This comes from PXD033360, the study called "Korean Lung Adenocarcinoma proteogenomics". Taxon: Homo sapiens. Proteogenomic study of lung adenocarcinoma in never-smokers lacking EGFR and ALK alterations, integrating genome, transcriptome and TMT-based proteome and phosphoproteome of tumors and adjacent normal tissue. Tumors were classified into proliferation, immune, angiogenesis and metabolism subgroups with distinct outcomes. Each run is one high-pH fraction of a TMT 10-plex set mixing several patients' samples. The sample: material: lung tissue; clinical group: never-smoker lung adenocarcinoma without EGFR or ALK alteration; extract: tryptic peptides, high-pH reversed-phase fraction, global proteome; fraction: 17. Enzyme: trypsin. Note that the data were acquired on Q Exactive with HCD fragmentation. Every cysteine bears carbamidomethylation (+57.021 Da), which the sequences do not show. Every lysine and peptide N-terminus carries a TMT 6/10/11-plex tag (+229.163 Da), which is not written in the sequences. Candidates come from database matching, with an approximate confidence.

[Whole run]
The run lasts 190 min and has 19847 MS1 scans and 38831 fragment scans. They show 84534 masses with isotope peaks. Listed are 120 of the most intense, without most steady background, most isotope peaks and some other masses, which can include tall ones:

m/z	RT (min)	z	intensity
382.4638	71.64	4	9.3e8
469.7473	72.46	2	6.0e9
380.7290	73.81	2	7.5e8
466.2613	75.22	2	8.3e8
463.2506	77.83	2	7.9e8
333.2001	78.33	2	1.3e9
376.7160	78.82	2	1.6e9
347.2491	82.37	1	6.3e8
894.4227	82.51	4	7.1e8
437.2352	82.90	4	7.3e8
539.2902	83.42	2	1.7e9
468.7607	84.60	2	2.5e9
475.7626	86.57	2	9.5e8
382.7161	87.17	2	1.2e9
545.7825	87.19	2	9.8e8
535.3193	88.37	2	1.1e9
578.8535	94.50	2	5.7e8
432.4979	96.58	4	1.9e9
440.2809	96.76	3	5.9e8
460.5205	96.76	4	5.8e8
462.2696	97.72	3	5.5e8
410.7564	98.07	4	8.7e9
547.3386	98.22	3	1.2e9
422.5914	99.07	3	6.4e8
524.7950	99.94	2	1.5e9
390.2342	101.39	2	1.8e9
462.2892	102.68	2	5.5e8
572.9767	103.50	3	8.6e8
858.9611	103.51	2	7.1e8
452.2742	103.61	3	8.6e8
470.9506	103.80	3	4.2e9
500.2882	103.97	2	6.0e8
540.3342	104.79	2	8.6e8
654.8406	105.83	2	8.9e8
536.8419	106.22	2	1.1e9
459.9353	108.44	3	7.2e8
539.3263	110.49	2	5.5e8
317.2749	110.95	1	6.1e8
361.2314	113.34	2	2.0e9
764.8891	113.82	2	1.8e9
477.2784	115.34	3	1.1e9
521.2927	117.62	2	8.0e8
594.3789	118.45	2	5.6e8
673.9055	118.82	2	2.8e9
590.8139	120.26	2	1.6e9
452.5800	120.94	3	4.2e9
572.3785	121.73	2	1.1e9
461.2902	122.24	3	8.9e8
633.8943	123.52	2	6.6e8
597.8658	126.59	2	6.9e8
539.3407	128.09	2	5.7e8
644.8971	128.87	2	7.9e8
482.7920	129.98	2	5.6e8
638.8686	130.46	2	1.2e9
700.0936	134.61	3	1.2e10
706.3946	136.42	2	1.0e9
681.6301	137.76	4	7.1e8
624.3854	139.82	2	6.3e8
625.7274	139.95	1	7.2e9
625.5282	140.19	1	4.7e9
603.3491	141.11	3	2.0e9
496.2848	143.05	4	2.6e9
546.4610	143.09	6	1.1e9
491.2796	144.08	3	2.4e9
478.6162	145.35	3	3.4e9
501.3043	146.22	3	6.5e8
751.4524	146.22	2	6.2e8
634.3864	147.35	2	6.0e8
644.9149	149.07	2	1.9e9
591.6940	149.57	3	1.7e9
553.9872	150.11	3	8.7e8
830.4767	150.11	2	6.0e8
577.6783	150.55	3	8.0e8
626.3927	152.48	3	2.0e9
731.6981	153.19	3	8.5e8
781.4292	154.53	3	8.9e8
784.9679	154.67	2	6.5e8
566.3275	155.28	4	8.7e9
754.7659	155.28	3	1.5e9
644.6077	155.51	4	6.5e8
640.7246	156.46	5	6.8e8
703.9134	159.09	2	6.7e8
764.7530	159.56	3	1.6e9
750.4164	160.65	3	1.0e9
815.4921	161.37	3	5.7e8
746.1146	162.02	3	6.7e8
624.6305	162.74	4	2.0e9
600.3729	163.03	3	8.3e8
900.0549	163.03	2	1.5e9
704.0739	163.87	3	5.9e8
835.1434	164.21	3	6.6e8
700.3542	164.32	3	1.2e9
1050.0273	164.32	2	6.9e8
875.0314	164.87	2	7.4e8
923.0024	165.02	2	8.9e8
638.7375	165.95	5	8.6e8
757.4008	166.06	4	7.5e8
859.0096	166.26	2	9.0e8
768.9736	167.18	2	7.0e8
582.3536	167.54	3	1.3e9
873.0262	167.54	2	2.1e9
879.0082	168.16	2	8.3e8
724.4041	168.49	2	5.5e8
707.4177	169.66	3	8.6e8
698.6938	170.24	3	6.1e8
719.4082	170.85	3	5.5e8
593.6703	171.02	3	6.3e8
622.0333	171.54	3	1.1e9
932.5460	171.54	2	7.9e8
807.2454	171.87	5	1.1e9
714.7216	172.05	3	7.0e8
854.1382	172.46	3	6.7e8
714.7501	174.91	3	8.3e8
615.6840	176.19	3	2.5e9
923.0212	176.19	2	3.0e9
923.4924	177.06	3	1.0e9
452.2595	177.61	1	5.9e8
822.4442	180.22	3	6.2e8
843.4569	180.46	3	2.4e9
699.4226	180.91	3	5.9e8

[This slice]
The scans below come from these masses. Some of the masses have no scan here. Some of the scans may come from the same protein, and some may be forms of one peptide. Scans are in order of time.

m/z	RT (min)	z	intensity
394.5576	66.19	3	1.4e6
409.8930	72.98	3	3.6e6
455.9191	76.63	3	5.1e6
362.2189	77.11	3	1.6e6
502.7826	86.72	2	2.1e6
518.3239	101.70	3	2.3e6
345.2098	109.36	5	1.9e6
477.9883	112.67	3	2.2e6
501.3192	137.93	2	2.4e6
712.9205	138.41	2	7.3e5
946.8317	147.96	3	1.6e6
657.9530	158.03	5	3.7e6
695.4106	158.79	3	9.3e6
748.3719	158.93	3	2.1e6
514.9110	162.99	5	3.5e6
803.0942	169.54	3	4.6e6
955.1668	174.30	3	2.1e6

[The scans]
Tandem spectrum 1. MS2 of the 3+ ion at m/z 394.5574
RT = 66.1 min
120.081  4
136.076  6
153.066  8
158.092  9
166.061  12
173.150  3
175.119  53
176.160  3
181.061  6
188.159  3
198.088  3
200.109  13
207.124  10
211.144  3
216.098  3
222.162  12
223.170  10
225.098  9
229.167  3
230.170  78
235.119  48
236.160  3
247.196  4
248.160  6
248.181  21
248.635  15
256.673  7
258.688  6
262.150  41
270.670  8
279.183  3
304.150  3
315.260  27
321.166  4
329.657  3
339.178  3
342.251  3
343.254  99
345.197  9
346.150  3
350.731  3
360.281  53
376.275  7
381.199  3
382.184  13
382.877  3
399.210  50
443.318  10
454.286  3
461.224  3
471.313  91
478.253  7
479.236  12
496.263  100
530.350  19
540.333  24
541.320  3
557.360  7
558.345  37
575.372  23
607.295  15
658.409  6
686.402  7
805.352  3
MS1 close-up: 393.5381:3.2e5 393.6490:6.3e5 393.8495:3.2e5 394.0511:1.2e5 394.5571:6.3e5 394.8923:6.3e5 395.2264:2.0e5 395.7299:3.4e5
Likeliest peptide: LQSQPHSR
Estimated confidence: very high
Runners-up: nothing close
Protein: Ena/VASP-like protein (EVL, Q9UI08)
Peak labels:
- 496.263: y4
- 343.254: b1
- 471.313: b2
- 230.170: tag ion
- 175.119: y1
- 399.210: y3
- 235.119: int PH
- 262.150: y2
- 558.345: b3
- 315.260: a1
- 540.333: b3-H2O
- 530.350: a3
- 607.295: y5-NH3
- 248.635: y4^2
- 382.184: y3-NH3
- 200.109: y3^2
- 479.236: y4-NH3
- 207.124: int PH-CO
- 443.318: a2
- 225.098: int HS
- 158.092: y1-NH3
- 686.402: b4
- 478.253: y4-H2O
- 658.409: a4
- 304.150: y5-NH3^2
- 216.098: int QS
- 198.088: int QS-H2O
- 381.199: y3-H2O
- 454.286: b2-NH3
- 541.320: b3-NH3

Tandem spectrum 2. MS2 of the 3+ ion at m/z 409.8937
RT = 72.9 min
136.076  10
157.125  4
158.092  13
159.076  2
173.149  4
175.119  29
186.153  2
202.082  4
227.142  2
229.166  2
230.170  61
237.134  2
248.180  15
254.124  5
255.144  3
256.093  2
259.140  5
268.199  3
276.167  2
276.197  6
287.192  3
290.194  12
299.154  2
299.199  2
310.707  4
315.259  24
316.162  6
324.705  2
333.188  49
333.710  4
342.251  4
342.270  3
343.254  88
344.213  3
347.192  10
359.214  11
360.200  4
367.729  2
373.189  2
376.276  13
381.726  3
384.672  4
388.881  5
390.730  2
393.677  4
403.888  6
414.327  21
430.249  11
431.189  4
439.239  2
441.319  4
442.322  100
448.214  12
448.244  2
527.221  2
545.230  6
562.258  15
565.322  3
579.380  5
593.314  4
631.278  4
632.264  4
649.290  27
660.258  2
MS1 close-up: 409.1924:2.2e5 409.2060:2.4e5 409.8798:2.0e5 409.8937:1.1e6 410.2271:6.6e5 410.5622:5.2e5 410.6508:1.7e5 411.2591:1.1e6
Likeliest peptide: LVHSNDGTR
Estimated confidence: very high
Runners-up: nothing close
Protein: Smoothelin (SMTN, P53814)
Peak labels:
- 442.322: b2
- 343.254: b1
- 230.170: tag ion
- 333.188: y3
- 175.119: y1
- 649.290: y6
- 315.259: a1
- 414.327: a2
- 562.258: y5
- 158.092: y1-NH3
- 448.214: y4
- 290.194: b3^2
- 403.888: prec-H2O^3
- 545.230: y5-NH3
- 316.162: y3-NH3
- 259.140: y2-NH3
- 579.380: b3
- 393.677: y7^2
- 431.189: y4-NH3
- 333.710: b4^2
- 632.264: y6-NH3
- 202.082: int SN
- 384.672: y7-H2O^2
- 631.278: y6-H2O
- 381.726: b5-H2O^2
- 159.076: int GT
- 324.705: b4-H2O^2
- 448.244: b6^2
- 237.134: int VH
- 276.167: y2
- 390.730: b5^2
- 439.239: b6-H2O^2

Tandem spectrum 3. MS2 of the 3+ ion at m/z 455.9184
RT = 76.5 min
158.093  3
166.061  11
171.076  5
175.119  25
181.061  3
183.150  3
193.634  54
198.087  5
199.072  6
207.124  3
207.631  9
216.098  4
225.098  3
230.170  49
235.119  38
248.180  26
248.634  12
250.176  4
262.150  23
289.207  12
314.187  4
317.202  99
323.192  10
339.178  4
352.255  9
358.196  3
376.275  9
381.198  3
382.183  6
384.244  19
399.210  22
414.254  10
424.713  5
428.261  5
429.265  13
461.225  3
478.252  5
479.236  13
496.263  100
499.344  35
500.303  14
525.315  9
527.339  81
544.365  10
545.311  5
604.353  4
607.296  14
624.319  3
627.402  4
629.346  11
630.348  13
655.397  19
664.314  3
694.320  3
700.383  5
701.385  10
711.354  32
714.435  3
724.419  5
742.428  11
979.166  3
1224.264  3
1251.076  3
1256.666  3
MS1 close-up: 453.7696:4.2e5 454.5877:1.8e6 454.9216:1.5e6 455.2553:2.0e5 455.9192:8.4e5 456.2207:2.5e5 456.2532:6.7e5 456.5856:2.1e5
Compared with scan 1, the neutral mass is about 184.08 Da heavier. Recurring here: that scan's y1, y2, y3, y4 and y4^2. Shifted by that mass: that scan's b1 to 527.339 (b3 here), b2 to 655.397 (b4 here), b3 to 742.428 (b5 here).
Likeliest peptide: SPLQSQPHSR
Estimated confidence: very high
Runners-up: nothing close
Protein: Ena/VASP-like protein (EVL, Q9UI08)
Peak labels:
- 496.263: y4
- 317.202: b1
- 527.339: b3
- 230.170: tag ion
- 235.119: int PH
- 499.344: a3
- 711.354: y6
- 175.119: y1
- 262.150: y2
- 399.210: y3
- 655.397: b4
- 607.296: y5-NH3
- 479.236: y4-NH3
- 289.207: a1
- 248.634: y4^2
- 742.428: b5
- 414.254: b2
- 382.183: y3-NH3
- 198.087: int QS-H2O
- 724.419: b5-H2O
- 478.252: y4-H2O
- 627.402: a4
- 216.098: int QS
- 714.435: a5
- 624.319: y5
- 694.320: y6-NH3
- 207.124: int PH-CO
- 381.198: y3-H2O
- 158.093: y1-NH3
- 225.098: int HS

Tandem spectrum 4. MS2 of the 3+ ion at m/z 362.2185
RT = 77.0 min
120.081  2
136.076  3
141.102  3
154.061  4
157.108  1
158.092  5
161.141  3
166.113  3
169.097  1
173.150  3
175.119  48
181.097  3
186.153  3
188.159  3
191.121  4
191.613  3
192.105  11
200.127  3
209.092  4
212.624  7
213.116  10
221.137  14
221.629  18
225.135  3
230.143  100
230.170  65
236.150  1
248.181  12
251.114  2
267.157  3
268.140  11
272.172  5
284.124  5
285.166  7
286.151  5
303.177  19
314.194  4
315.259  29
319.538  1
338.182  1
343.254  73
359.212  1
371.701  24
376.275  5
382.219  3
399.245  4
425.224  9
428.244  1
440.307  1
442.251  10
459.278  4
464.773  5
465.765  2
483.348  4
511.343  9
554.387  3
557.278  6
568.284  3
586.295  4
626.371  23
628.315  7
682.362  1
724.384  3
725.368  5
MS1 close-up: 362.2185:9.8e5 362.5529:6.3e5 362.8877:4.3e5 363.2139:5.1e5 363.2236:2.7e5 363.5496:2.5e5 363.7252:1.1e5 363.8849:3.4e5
Likeliest peptide: LPADQRR
Estimated confidence: very high
Runners-up: nothing close
Protein: Mitochondrial 2-oxoglutarate/malate carrier protein (SLC25A11, Q02978)
Peak labels:
- 230.143: y3^2
- 343.254: b1
- 230.170: tag ion
- 175.119: y1
- 315.259: a1
- 371.701: y6^2
- 626.371: b4
- 221.629: y3-NH3^2
- 192.105: y4^3
- 442.251: y3-NH3
- 511.343: b3
- 285.166: int QR
- 628.315: y5-NH3
- 557.278: y4-NH3
- 158.092: y1-NH3
- 284.124: int PAD
- 725.368: y6-NH3
- 459.278: y3
- 483.348: a3
- 314.194: y2-NH3
- 141.102: int PA-CO
- 568.284: int PADQR
- 724.384: y6-H2O
- 166.113: y2^2
- 440.307: b2
- 169.097: int PA
- 157.108: y1-H2O

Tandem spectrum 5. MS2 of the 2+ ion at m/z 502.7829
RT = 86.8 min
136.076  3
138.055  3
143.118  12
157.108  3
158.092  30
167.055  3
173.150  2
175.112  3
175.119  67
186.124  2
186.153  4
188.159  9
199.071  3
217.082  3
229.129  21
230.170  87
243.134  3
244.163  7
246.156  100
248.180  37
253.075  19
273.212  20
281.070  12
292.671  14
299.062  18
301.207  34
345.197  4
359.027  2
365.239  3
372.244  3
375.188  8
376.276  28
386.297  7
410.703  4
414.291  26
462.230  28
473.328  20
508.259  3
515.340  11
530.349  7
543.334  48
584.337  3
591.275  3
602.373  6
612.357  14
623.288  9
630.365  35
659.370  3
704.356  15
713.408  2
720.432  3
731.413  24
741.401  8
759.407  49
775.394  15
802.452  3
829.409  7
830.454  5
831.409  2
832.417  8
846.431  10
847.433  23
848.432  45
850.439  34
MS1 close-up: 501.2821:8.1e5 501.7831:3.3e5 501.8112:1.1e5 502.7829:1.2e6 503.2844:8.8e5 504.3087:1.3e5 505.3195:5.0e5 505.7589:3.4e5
Likeliest peptide: ALESEAR
Estimated confidence: very high
Runners-up: nothing close
Protein: Lysine-specific demethylase 5C (KDM5C, P41229) (or a close relative)
Peak labels:
- 246.156: y2
- 230.170: tag ion
- 175.119: y1
- 759.407: b5
- 543.334: b3
- 630.365: b4
- 301.207: b1
- 158.092: y1-NH3
- 462.230: y4
- 414.291: b2
- 731.413: a5
- 229.129: y2-NH3
- 273.212: a1
- 704.356: y6
- 612.357: b4-H2O
- 515.340: a3
- 741.401: b5-H2O
- 386.297: a2
- 602.373: a4
- 199.071: int ES-H2O
- 217.082: int ES
- 157.108: y1-H2O
- 591.275: y5
- 243.134: int LE

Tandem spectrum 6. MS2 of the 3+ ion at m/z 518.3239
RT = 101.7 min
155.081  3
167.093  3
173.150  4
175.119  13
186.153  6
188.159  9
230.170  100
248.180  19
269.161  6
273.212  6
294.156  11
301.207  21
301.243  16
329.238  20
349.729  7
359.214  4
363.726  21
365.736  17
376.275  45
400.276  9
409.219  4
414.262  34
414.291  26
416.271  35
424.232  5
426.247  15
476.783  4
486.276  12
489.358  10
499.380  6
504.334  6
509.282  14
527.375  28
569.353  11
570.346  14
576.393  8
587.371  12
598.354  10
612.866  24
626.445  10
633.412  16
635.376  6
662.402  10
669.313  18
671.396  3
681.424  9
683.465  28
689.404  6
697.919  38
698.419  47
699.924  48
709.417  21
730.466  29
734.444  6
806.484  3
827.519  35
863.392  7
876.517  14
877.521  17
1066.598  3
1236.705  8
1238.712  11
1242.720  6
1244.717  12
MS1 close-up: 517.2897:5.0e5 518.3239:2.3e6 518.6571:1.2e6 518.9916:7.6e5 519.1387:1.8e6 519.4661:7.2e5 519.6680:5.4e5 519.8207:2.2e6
Likeliest peptide: VSPGRPPGSIK
Estimated confidence: very high
Runners-up: nothing close
Protein: UPF0461 protein C5orf24 (C5orf24, Q7Z6I8)
Peak labels:
- 230.170: tag ion
- 376.275: y1
- 827.519: y6
- 416.271: b2
- 414.262: y6^2
- 730.466: y5
- 612.866: y10^2
- 363.726: b5^2
- 709.417: b5-NH3
- 329.238: b1
- 365.736: y5^2
- 301.243: a1
- 633.412: y4
- 570.346: b4
- 569.353: y9^2
- 489.358: y2
- 576.393: y3

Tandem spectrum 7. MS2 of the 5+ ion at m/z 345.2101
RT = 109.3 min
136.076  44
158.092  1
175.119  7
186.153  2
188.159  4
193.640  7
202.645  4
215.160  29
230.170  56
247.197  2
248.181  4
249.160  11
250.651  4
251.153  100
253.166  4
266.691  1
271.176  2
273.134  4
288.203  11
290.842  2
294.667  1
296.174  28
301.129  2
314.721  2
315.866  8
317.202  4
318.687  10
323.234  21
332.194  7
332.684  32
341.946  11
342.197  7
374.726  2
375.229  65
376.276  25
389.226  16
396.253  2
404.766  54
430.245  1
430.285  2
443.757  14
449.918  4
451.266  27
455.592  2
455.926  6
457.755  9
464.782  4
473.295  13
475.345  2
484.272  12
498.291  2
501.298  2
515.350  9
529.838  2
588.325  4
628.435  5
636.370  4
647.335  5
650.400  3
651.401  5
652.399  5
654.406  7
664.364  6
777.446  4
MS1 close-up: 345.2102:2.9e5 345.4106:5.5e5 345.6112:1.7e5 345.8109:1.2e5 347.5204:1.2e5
Likeliest peptide: RDYLHYIRK
Estimated confidence: very high
Runners-up: nothing close
Protein: Small ribosomal subunit protein uS17 (RPS11, P62280)
Peak labels:
- 251.153: b2^2
- 230.170: tag ion
- 404.766: y4^2
- 136.076: immonium Y
- 332.684: b3^2
- 376.276: y1
- 323.234: y3^2
- 389.226: b4^2
- 473.295: y5^2
- 484.272: b2-NH3
- 515.350: y2-NH3
- 457.755: b5^2
- 315.866: y5^3
- 193.640: b1^2
- 664.364: b3
- 628.435: y3-NH3
- 647.335: b3-NH3
- 777.446: b4
- 636.370: a3
- 464.782: y5-NH3^2
- 273.134: int HY-CO
- 501.298: b2
- 301.129: int HY
- 396.253: y4-NH3^2
- 314.721: y3-NH3^2
- 529.838: y6^2
- 266.691: y2^2

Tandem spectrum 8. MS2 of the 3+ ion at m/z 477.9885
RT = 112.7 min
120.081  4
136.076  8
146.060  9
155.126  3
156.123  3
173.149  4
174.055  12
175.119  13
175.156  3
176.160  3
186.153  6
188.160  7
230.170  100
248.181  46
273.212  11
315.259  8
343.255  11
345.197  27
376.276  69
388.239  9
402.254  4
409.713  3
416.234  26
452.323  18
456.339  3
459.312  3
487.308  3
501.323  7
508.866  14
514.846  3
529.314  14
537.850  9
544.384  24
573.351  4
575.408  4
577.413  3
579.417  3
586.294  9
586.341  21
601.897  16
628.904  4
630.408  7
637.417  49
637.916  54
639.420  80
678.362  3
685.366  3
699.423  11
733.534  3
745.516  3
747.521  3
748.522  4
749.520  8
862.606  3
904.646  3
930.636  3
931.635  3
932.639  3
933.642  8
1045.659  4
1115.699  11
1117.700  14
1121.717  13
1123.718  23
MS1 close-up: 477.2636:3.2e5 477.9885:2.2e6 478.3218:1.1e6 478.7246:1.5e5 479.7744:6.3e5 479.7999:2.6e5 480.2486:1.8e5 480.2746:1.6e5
Likeliest peptide: DAIGIKK
Estimated confidence: very high
Runners-up: nothing close
Protein: Vascular endothelial zinc finger 1 (VEZF1, Q14119)
Peak labels:
- 230.170: tag ion
- 376.276: y1
- 345.197: b1
- 416.234: b2
- 544.384: y6^2
- 586.341: b4
- 452.323: y4^2
- 508.866: y5^2
- 529.314: b3
- 699.423: b5
- 388.239: a2
- 501.323: a3
- 733.534: y2

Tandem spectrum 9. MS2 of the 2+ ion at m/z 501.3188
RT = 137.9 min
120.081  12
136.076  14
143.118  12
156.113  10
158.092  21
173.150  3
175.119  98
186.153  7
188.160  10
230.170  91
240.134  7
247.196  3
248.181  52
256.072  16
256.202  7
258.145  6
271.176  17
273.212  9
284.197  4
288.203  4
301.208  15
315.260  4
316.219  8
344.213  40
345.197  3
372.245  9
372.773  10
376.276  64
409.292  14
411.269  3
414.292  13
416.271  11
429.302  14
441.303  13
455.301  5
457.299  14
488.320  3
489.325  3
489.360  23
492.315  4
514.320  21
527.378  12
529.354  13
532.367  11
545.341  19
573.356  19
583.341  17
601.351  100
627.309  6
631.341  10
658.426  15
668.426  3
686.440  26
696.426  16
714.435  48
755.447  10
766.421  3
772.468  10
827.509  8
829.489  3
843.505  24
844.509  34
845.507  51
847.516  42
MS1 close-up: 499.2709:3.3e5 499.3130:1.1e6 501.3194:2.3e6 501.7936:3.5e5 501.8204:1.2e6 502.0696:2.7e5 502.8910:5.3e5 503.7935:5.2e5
Likeliest peptide: NIGSLLR
Estimated confidence: high
Runners-up: NIGSIIR (very low)
Mass alone cannot separate the I and L versions.
Protein: Lysine-specific demethylase 5C (KDM5C, P41229) (or a close relative)
Peak labels, assuming the first:
- 601.351: b4
- 175.119: y1
- 230.170: tag ion
- 714.435: b5
- 344.213: b1
- 686.440: a5
- 158.092: y1-NH3
- 514.320: b3
- 545.341: y5
- 573.356: a4
- 271.176: y2-NH3
- 583.341: b4-H2O
- 696.426: b5-H2O
- 658.426: y6
- 457.299: b2
- 429.302: a2
- 316.219: a1
- 240.134: int IGS-H2O
- 258.145: int IGS
- 492.315: prec-H2O^2
- 288.203: y2
- 488.320: y4

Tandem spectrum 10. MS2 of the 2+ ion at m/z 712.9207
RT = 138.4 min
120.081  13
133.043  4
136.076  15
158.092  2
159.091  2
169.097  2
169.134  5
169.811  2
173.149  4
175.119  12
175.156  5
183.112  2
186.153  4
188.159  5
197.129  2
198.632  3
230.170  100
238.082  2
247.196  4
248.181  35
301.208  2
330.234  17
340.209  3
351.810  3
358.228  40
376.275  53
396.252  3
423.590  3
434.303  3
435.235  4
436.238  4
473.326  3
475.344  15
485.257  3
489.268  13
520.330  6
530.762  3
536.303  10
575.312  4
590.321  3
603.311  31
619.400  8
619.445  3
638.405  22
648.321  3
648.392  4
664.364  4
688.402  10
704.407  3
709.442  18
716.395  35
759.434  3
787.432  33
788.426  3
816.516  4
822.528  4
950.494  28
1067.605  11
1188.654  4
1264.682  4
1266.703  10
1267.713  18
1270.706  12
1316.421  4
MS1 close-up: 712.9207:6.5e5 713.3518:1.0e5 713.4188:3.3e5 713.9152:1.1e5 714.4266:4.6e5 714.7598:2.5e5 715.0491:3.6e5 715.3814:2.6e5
Likeliest peptide: QMNLAYVK
Estimated confidence: very high
Runners-up: nothing close
Protein: Glycerol-3-phosphate dehydrogenase, mitochondrial (GPD2, P43304)
Peak labels:
- 230.170: tag ion
- 376.275: y1
- 358.228: b1
- 716.395: b4
- 787.432: b5
- 603.311: b3
- 950.494: b6
- 638.405: y3
- 709.442: y4
- 330.234: a1
- 136.076: immonium Y
- 475.344: y2
- 489.268: b2
- 1067.605: y7
- 688.402: a4
- 575.312: a3
- 822.528: y5
- 704.407: prec-NH3^2
- 759.434: a5

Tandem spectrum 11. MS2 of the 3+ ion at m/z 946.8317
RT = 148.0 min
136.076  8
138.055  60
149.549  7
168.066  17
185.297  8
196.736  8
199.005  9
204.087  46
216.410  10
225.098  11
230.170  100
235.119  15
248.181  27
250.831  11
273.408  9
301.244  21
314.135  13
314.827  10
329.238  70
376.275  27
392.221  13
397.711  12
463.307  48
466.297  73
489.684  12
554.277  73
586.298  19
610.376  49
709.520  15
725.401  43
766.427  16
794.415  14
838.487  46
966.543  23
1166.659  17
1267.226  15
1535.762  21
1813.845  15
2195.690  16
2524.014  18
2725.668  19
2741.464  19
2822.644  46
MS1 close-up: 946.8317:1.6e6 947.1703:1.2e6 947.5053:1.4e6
Likeliest peptide: VHPACPTDLTVDHSLQIDFSK
Estimated confidence: very high
Runners-up: nothing close
Protein: Iron-responsive element-binding protein 2 (IREB2, P48200)
Peak labels:
- 230.170: tag ion
- 466.297: b2
- 554.277: b8^2
- 329.238: b1
- 610.376: y3
- 463.307: y2
- 838.487: y5
- 725.401: y4
- 376.275: y1
- 966.543: y6
- 1535.762: b12
- 301.244: a1
- 1166.659: y8
- 766.427: a5
- 235.119: int HP
- 794.415: b5
- 314.135: int PTD
- 397.711: b5^2
- 225.098: int HS

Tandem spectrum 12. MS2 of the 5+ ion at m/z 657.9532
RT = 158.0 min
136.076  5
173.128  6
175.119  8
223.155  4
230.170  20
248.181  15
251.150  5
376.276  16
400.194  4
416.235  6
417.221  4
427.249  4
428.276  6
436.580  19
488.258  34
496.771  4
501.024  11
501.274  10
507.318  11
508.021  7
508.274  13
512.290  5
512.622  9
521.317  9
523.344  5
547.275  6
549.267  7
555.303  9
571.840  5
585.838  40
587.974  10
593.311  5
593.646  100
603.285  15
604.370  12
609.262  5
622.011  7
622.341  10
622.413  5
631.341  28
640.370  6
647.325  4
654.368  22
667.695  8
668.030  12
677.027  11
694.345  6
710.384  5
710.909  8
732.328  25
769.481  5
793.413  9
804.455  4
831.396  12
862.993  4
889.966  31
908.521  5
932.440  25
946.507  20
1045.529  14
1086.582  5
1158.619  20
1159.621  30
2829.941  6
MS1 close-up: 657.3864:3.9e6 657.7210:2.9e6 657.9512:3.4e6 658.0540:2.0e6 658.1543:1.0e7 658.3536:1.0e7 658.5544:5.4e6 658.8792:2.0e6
Likeliest peptide: GKPNWEHLNEDLHVLITVEDAQNR
Estimated confidence: very high
Runners-up: nothing close
Protein: KH domain-containing RNA-binding protein QKI (QKI, Q96PU8)
Peak labels:
- 593.646: b11^3
- 585.838: b6^2
- 488.258: y4
- 889.966: b11^2
- 631.341: b12^3
- 732.328: y6
- 932.440: y8
- 654.368: b7^2
- 946.507: b12^2
- 230.170: tag ion
- 1158.619: y10
- 436.580: b7^3
- 603.285: y5
- 1045.529: y9
- 831.396: y7
- 677.027: b13^3
- 555.303: b10^3
- 521.317: b5^2
- 175.119: y1
- 710.909: b8^2
- 428.276: b4^2
- 512.290: b9^3
- 251.150: int HL
- 223.155: int HL-CO
- 400.194: y3-NH3
- 417.221: y3

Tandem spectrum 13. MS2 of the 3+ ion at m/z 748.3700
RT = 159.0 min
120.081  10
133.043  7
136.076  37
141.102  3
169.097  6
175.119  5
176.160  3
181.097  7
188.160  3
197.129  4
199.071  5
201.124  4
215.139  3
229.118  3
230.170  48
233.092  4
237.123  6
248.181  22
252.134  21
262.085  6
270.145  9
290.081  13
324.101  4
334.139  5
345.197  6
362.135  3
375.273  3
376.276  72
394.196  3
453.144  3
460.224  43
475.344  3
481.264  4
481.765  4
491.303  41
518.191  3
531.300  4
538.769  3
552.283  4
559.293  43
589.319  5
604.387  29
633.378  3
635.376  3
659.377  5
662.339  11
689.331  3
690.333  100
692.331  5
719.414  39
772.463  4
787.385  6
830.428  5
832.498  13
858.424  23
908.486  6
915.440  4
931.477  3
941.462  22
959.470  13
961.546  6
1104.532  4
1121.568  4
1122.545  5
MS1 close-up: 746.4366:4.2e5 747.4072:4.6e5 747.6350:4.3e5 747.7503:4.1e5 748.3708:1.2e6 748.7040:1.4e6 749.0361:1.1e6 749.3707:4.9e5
Likeliest peptide: DDVMPATYCEIDLDK
Estimated confidence: very high
Runners-up: nothing close
Protein: Transmembrane 9 superfamily member 3 (TM9SF3, Q9HD45)
Peak labels:
- 690.333: b4
- 376.276: y1
- 230.170: tag ion
- 460.224: b2
- 559.293: b3
- 491.303: y2
- 719.414: y4
- 136.076: immonium Y
- 604.387: y3
- 858.424: b6
- 941.462: b7-H2O
- 252.134: int PAT-H2O
- 832.498: y5
- 290.081: int CE
- 959.470: b7
- 662.339: a4
- 270.145: int PAT
- 133.043: immonium C(cam)
- 169.097: int PA
- 262.085: int CE-CO
- 961.546: y6
- 787.385: b5
- 345.197: b1
- 830.428: a6
- 1121.568: y7
- 201.124: int ID-CO
- 324.101: int YC
- 531.300: a3
- 1104.532: b8-H2O
- 552.283: y7-H2O^2
- 229.118: int ID
- 453.144: int YCE
- 141.102: int PA-CO
- 931.477: a7
- 518.191: int CEID

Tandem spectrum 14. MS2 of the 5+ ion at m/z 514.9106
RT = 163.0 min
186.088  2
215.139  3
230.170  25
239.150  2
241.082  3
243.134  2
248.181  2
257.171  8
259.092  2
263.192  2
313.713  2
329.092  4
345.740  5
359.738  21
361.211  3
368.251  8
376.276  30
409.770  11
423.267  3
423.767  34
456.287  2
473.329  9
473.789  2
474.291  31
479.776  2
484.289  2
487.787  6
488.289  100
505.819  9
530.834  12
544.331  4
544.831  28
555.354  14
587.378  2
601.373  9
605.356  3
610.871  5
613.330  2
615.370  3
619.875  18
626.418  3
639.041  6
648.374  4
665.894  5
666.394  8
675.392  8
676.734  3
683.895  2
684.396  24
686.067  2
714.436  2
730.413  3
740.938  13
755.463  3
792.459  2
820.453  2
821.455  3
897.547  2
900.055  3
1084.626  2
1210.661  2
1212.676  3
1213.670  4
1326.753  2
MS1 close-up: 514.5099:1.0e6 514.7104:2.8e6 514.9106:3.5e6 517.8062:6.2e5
Likeliest peptide: MKQEILEEVVRELHK with an M+2 precursor
Estimated confidence: very high
Runners-up: nothing close
Protein: Ena/VASP-like protein (EVL, Q9UI08)
Peak labels:
- 488.289: b4^2
- 423.767: b3^2
- 376.276: y1
- 544.831: b5^2
- 230.170: tag ion
- 684.396: y9^2
- 359.738: b2^2
- 619.875: y8^2
- 555.354: y7^2
- 740.938: y10^2
- 601.373: b6^2
- 505.819: y6^2
- 257.171: y2^2
- 666.394: b7^2 isotope
- 675.392: y9-H2O^2
- 665.894: b7^2
- 610.871: y8-H2O^2
- 648.374: b12^3
- 730.413: b8^2
- 626.418: y3
- 615.370: int KQE
- 241.082: int EE-H2O
- 605.356: b11^3
- 215.139: int EI-CO
- 755.463: y4
- 361.211: b1
- 243.134: int EI
- 313.713: y3^2
- 479.776: b4-NH3^2
- 484.289: int EVVR
- 456.287: y5^2
- 259.092: int EE
- 686.067: b13^3

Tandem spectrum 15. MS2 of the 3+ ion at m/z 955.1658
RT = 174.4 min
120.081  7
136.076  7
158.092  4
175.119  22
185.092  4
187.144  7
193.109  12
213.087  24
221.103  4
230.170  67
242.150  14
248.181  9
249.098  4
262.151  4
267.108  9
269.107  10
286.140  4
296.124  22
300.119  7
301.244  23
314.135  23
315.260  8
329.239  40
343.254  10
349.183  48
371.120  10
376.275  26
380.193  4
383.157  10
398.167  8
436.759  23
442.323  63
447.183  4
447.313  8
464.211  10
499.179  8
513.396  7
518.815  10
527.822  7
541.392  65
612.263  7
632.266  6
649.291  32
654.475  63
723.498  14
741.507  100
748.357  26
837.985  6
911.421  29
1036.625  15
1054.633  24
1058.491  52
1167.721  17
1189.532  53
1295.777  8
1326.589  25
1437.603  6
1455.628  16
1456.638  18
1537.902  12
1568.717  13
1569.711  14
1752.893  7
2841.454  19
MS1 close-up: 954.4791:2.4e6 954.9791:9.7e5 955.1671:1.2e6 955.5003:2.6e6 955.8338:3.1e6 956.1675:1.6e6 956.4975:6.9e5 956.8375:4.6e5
Likeliest peptide: VLVLSPDTLQLEHMFYVGQDSSR
Estimated confidence: very high
Runners-up: nothing close
Protein: Rho guanine nucleotide exchange factor 17 (ARHGEF17, Q96PE2)
Peak labels:
- 741.507: b5
- 230.170: tag ion
- 541.392: b3
- 654.475: b4
- 442.323: b2
- 1189.532: y10
- 1058.491: y9
- 349.183: y3
- 329.239: b1
- 649.291: y6
- 911.421: y8
- 748.357: y7
- 1326.589: y11
- 213.087: int PD
- 1054.633: b8
- 301.244: a1
- 314.135: int PDT
- 175.119: y1
- 296.124: int PDT-H2O
- 1456.638: y12 isotope
- 1167.721: b9
- 1455.628: y12
- 1036.625: b8-H2O
- 723.498: b5-H2O
- 1569.711: y13 isotope
- 242.150: int LQ
- 1568.717: y13
- 1537.902: b12
- 464.211: y4
- 269.107: int HM
- 267.108: int EH
- 1295.777: b10
- 136.076: immonium Y
- 513.396: a3
- 300.119: int SPD
- 120.081: immonium F
- 632.266: y6-NH3
- 837.985: b13^2
- 447.183: y4-NH3
- 249.098: int EH-H2O
- 380.193: int LEH
- 158.092: y1-NH3
- 185.092: int SP
- 262.151: y2

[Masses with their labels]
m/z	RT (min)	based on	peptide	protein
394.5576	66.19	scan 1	LQSQPHSR	EVL
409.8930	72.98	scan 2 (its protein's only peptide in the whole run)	LVHSNDGTR	SMTN (rests on one peptide)
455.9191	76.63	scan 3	SPLQSQPHSR	EVL
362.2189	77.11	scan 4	LPADQRR	SLC25A11
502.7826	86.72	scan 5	ALESEAR	KDM5C (or a close relative)
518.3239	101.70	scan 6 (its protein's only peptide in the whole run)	VSPGRPPGSIK	C5orf24 (rests on one peptide)
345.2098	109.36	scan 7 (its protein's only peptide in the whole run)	RDYLHYIRK	RPS11 (rests on one peptide)
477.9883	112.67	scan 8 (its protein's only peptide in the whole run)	DAIGIKK	VEZF1 (rests on one peptide)
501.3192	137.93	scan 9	NIGSLLR	KDM5C (or a close relative)
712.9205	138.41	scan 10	QMNLAYVK	GPD2
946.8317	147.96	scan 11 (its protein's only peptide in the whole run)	VHPACPTDLTVDHSLQIDFSK	IREB2 (rests on one peptide)
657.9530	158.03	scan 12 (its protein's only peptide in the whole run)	GKPNWEHLNEDLHVLITVEDAQNR	QKI (rests on one peptide)
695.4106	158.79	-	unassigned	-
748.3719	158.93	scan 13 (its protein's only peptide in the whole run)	DDVMPATYCEIDLDK	TM9SF3 (rests on one peptide)
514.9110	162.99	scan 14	MKQEILEEVVRELHK with an M+2 precursor	EVL
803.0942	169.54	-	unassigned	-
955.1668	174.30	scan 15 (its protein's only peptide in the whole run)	VLVLSPDTLQLEHMFYVGQDSSR	ARHGEF17 (rests on one peptide)

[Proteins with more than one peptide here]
- Scans 1, 3 and 14: 3 peptides of Ena/VASP-like protein (EVL, Q9UI08). These scans cover residues 354-363 and 383-397 of its 416 residues.
- Scans 5 and 9: 2 peptides of Lysine-specific demethylase 5C (KDM5C, P41229). These scans cover residues 148-154 and 796-802 of its 1560 residues. Each could also come from a close relative.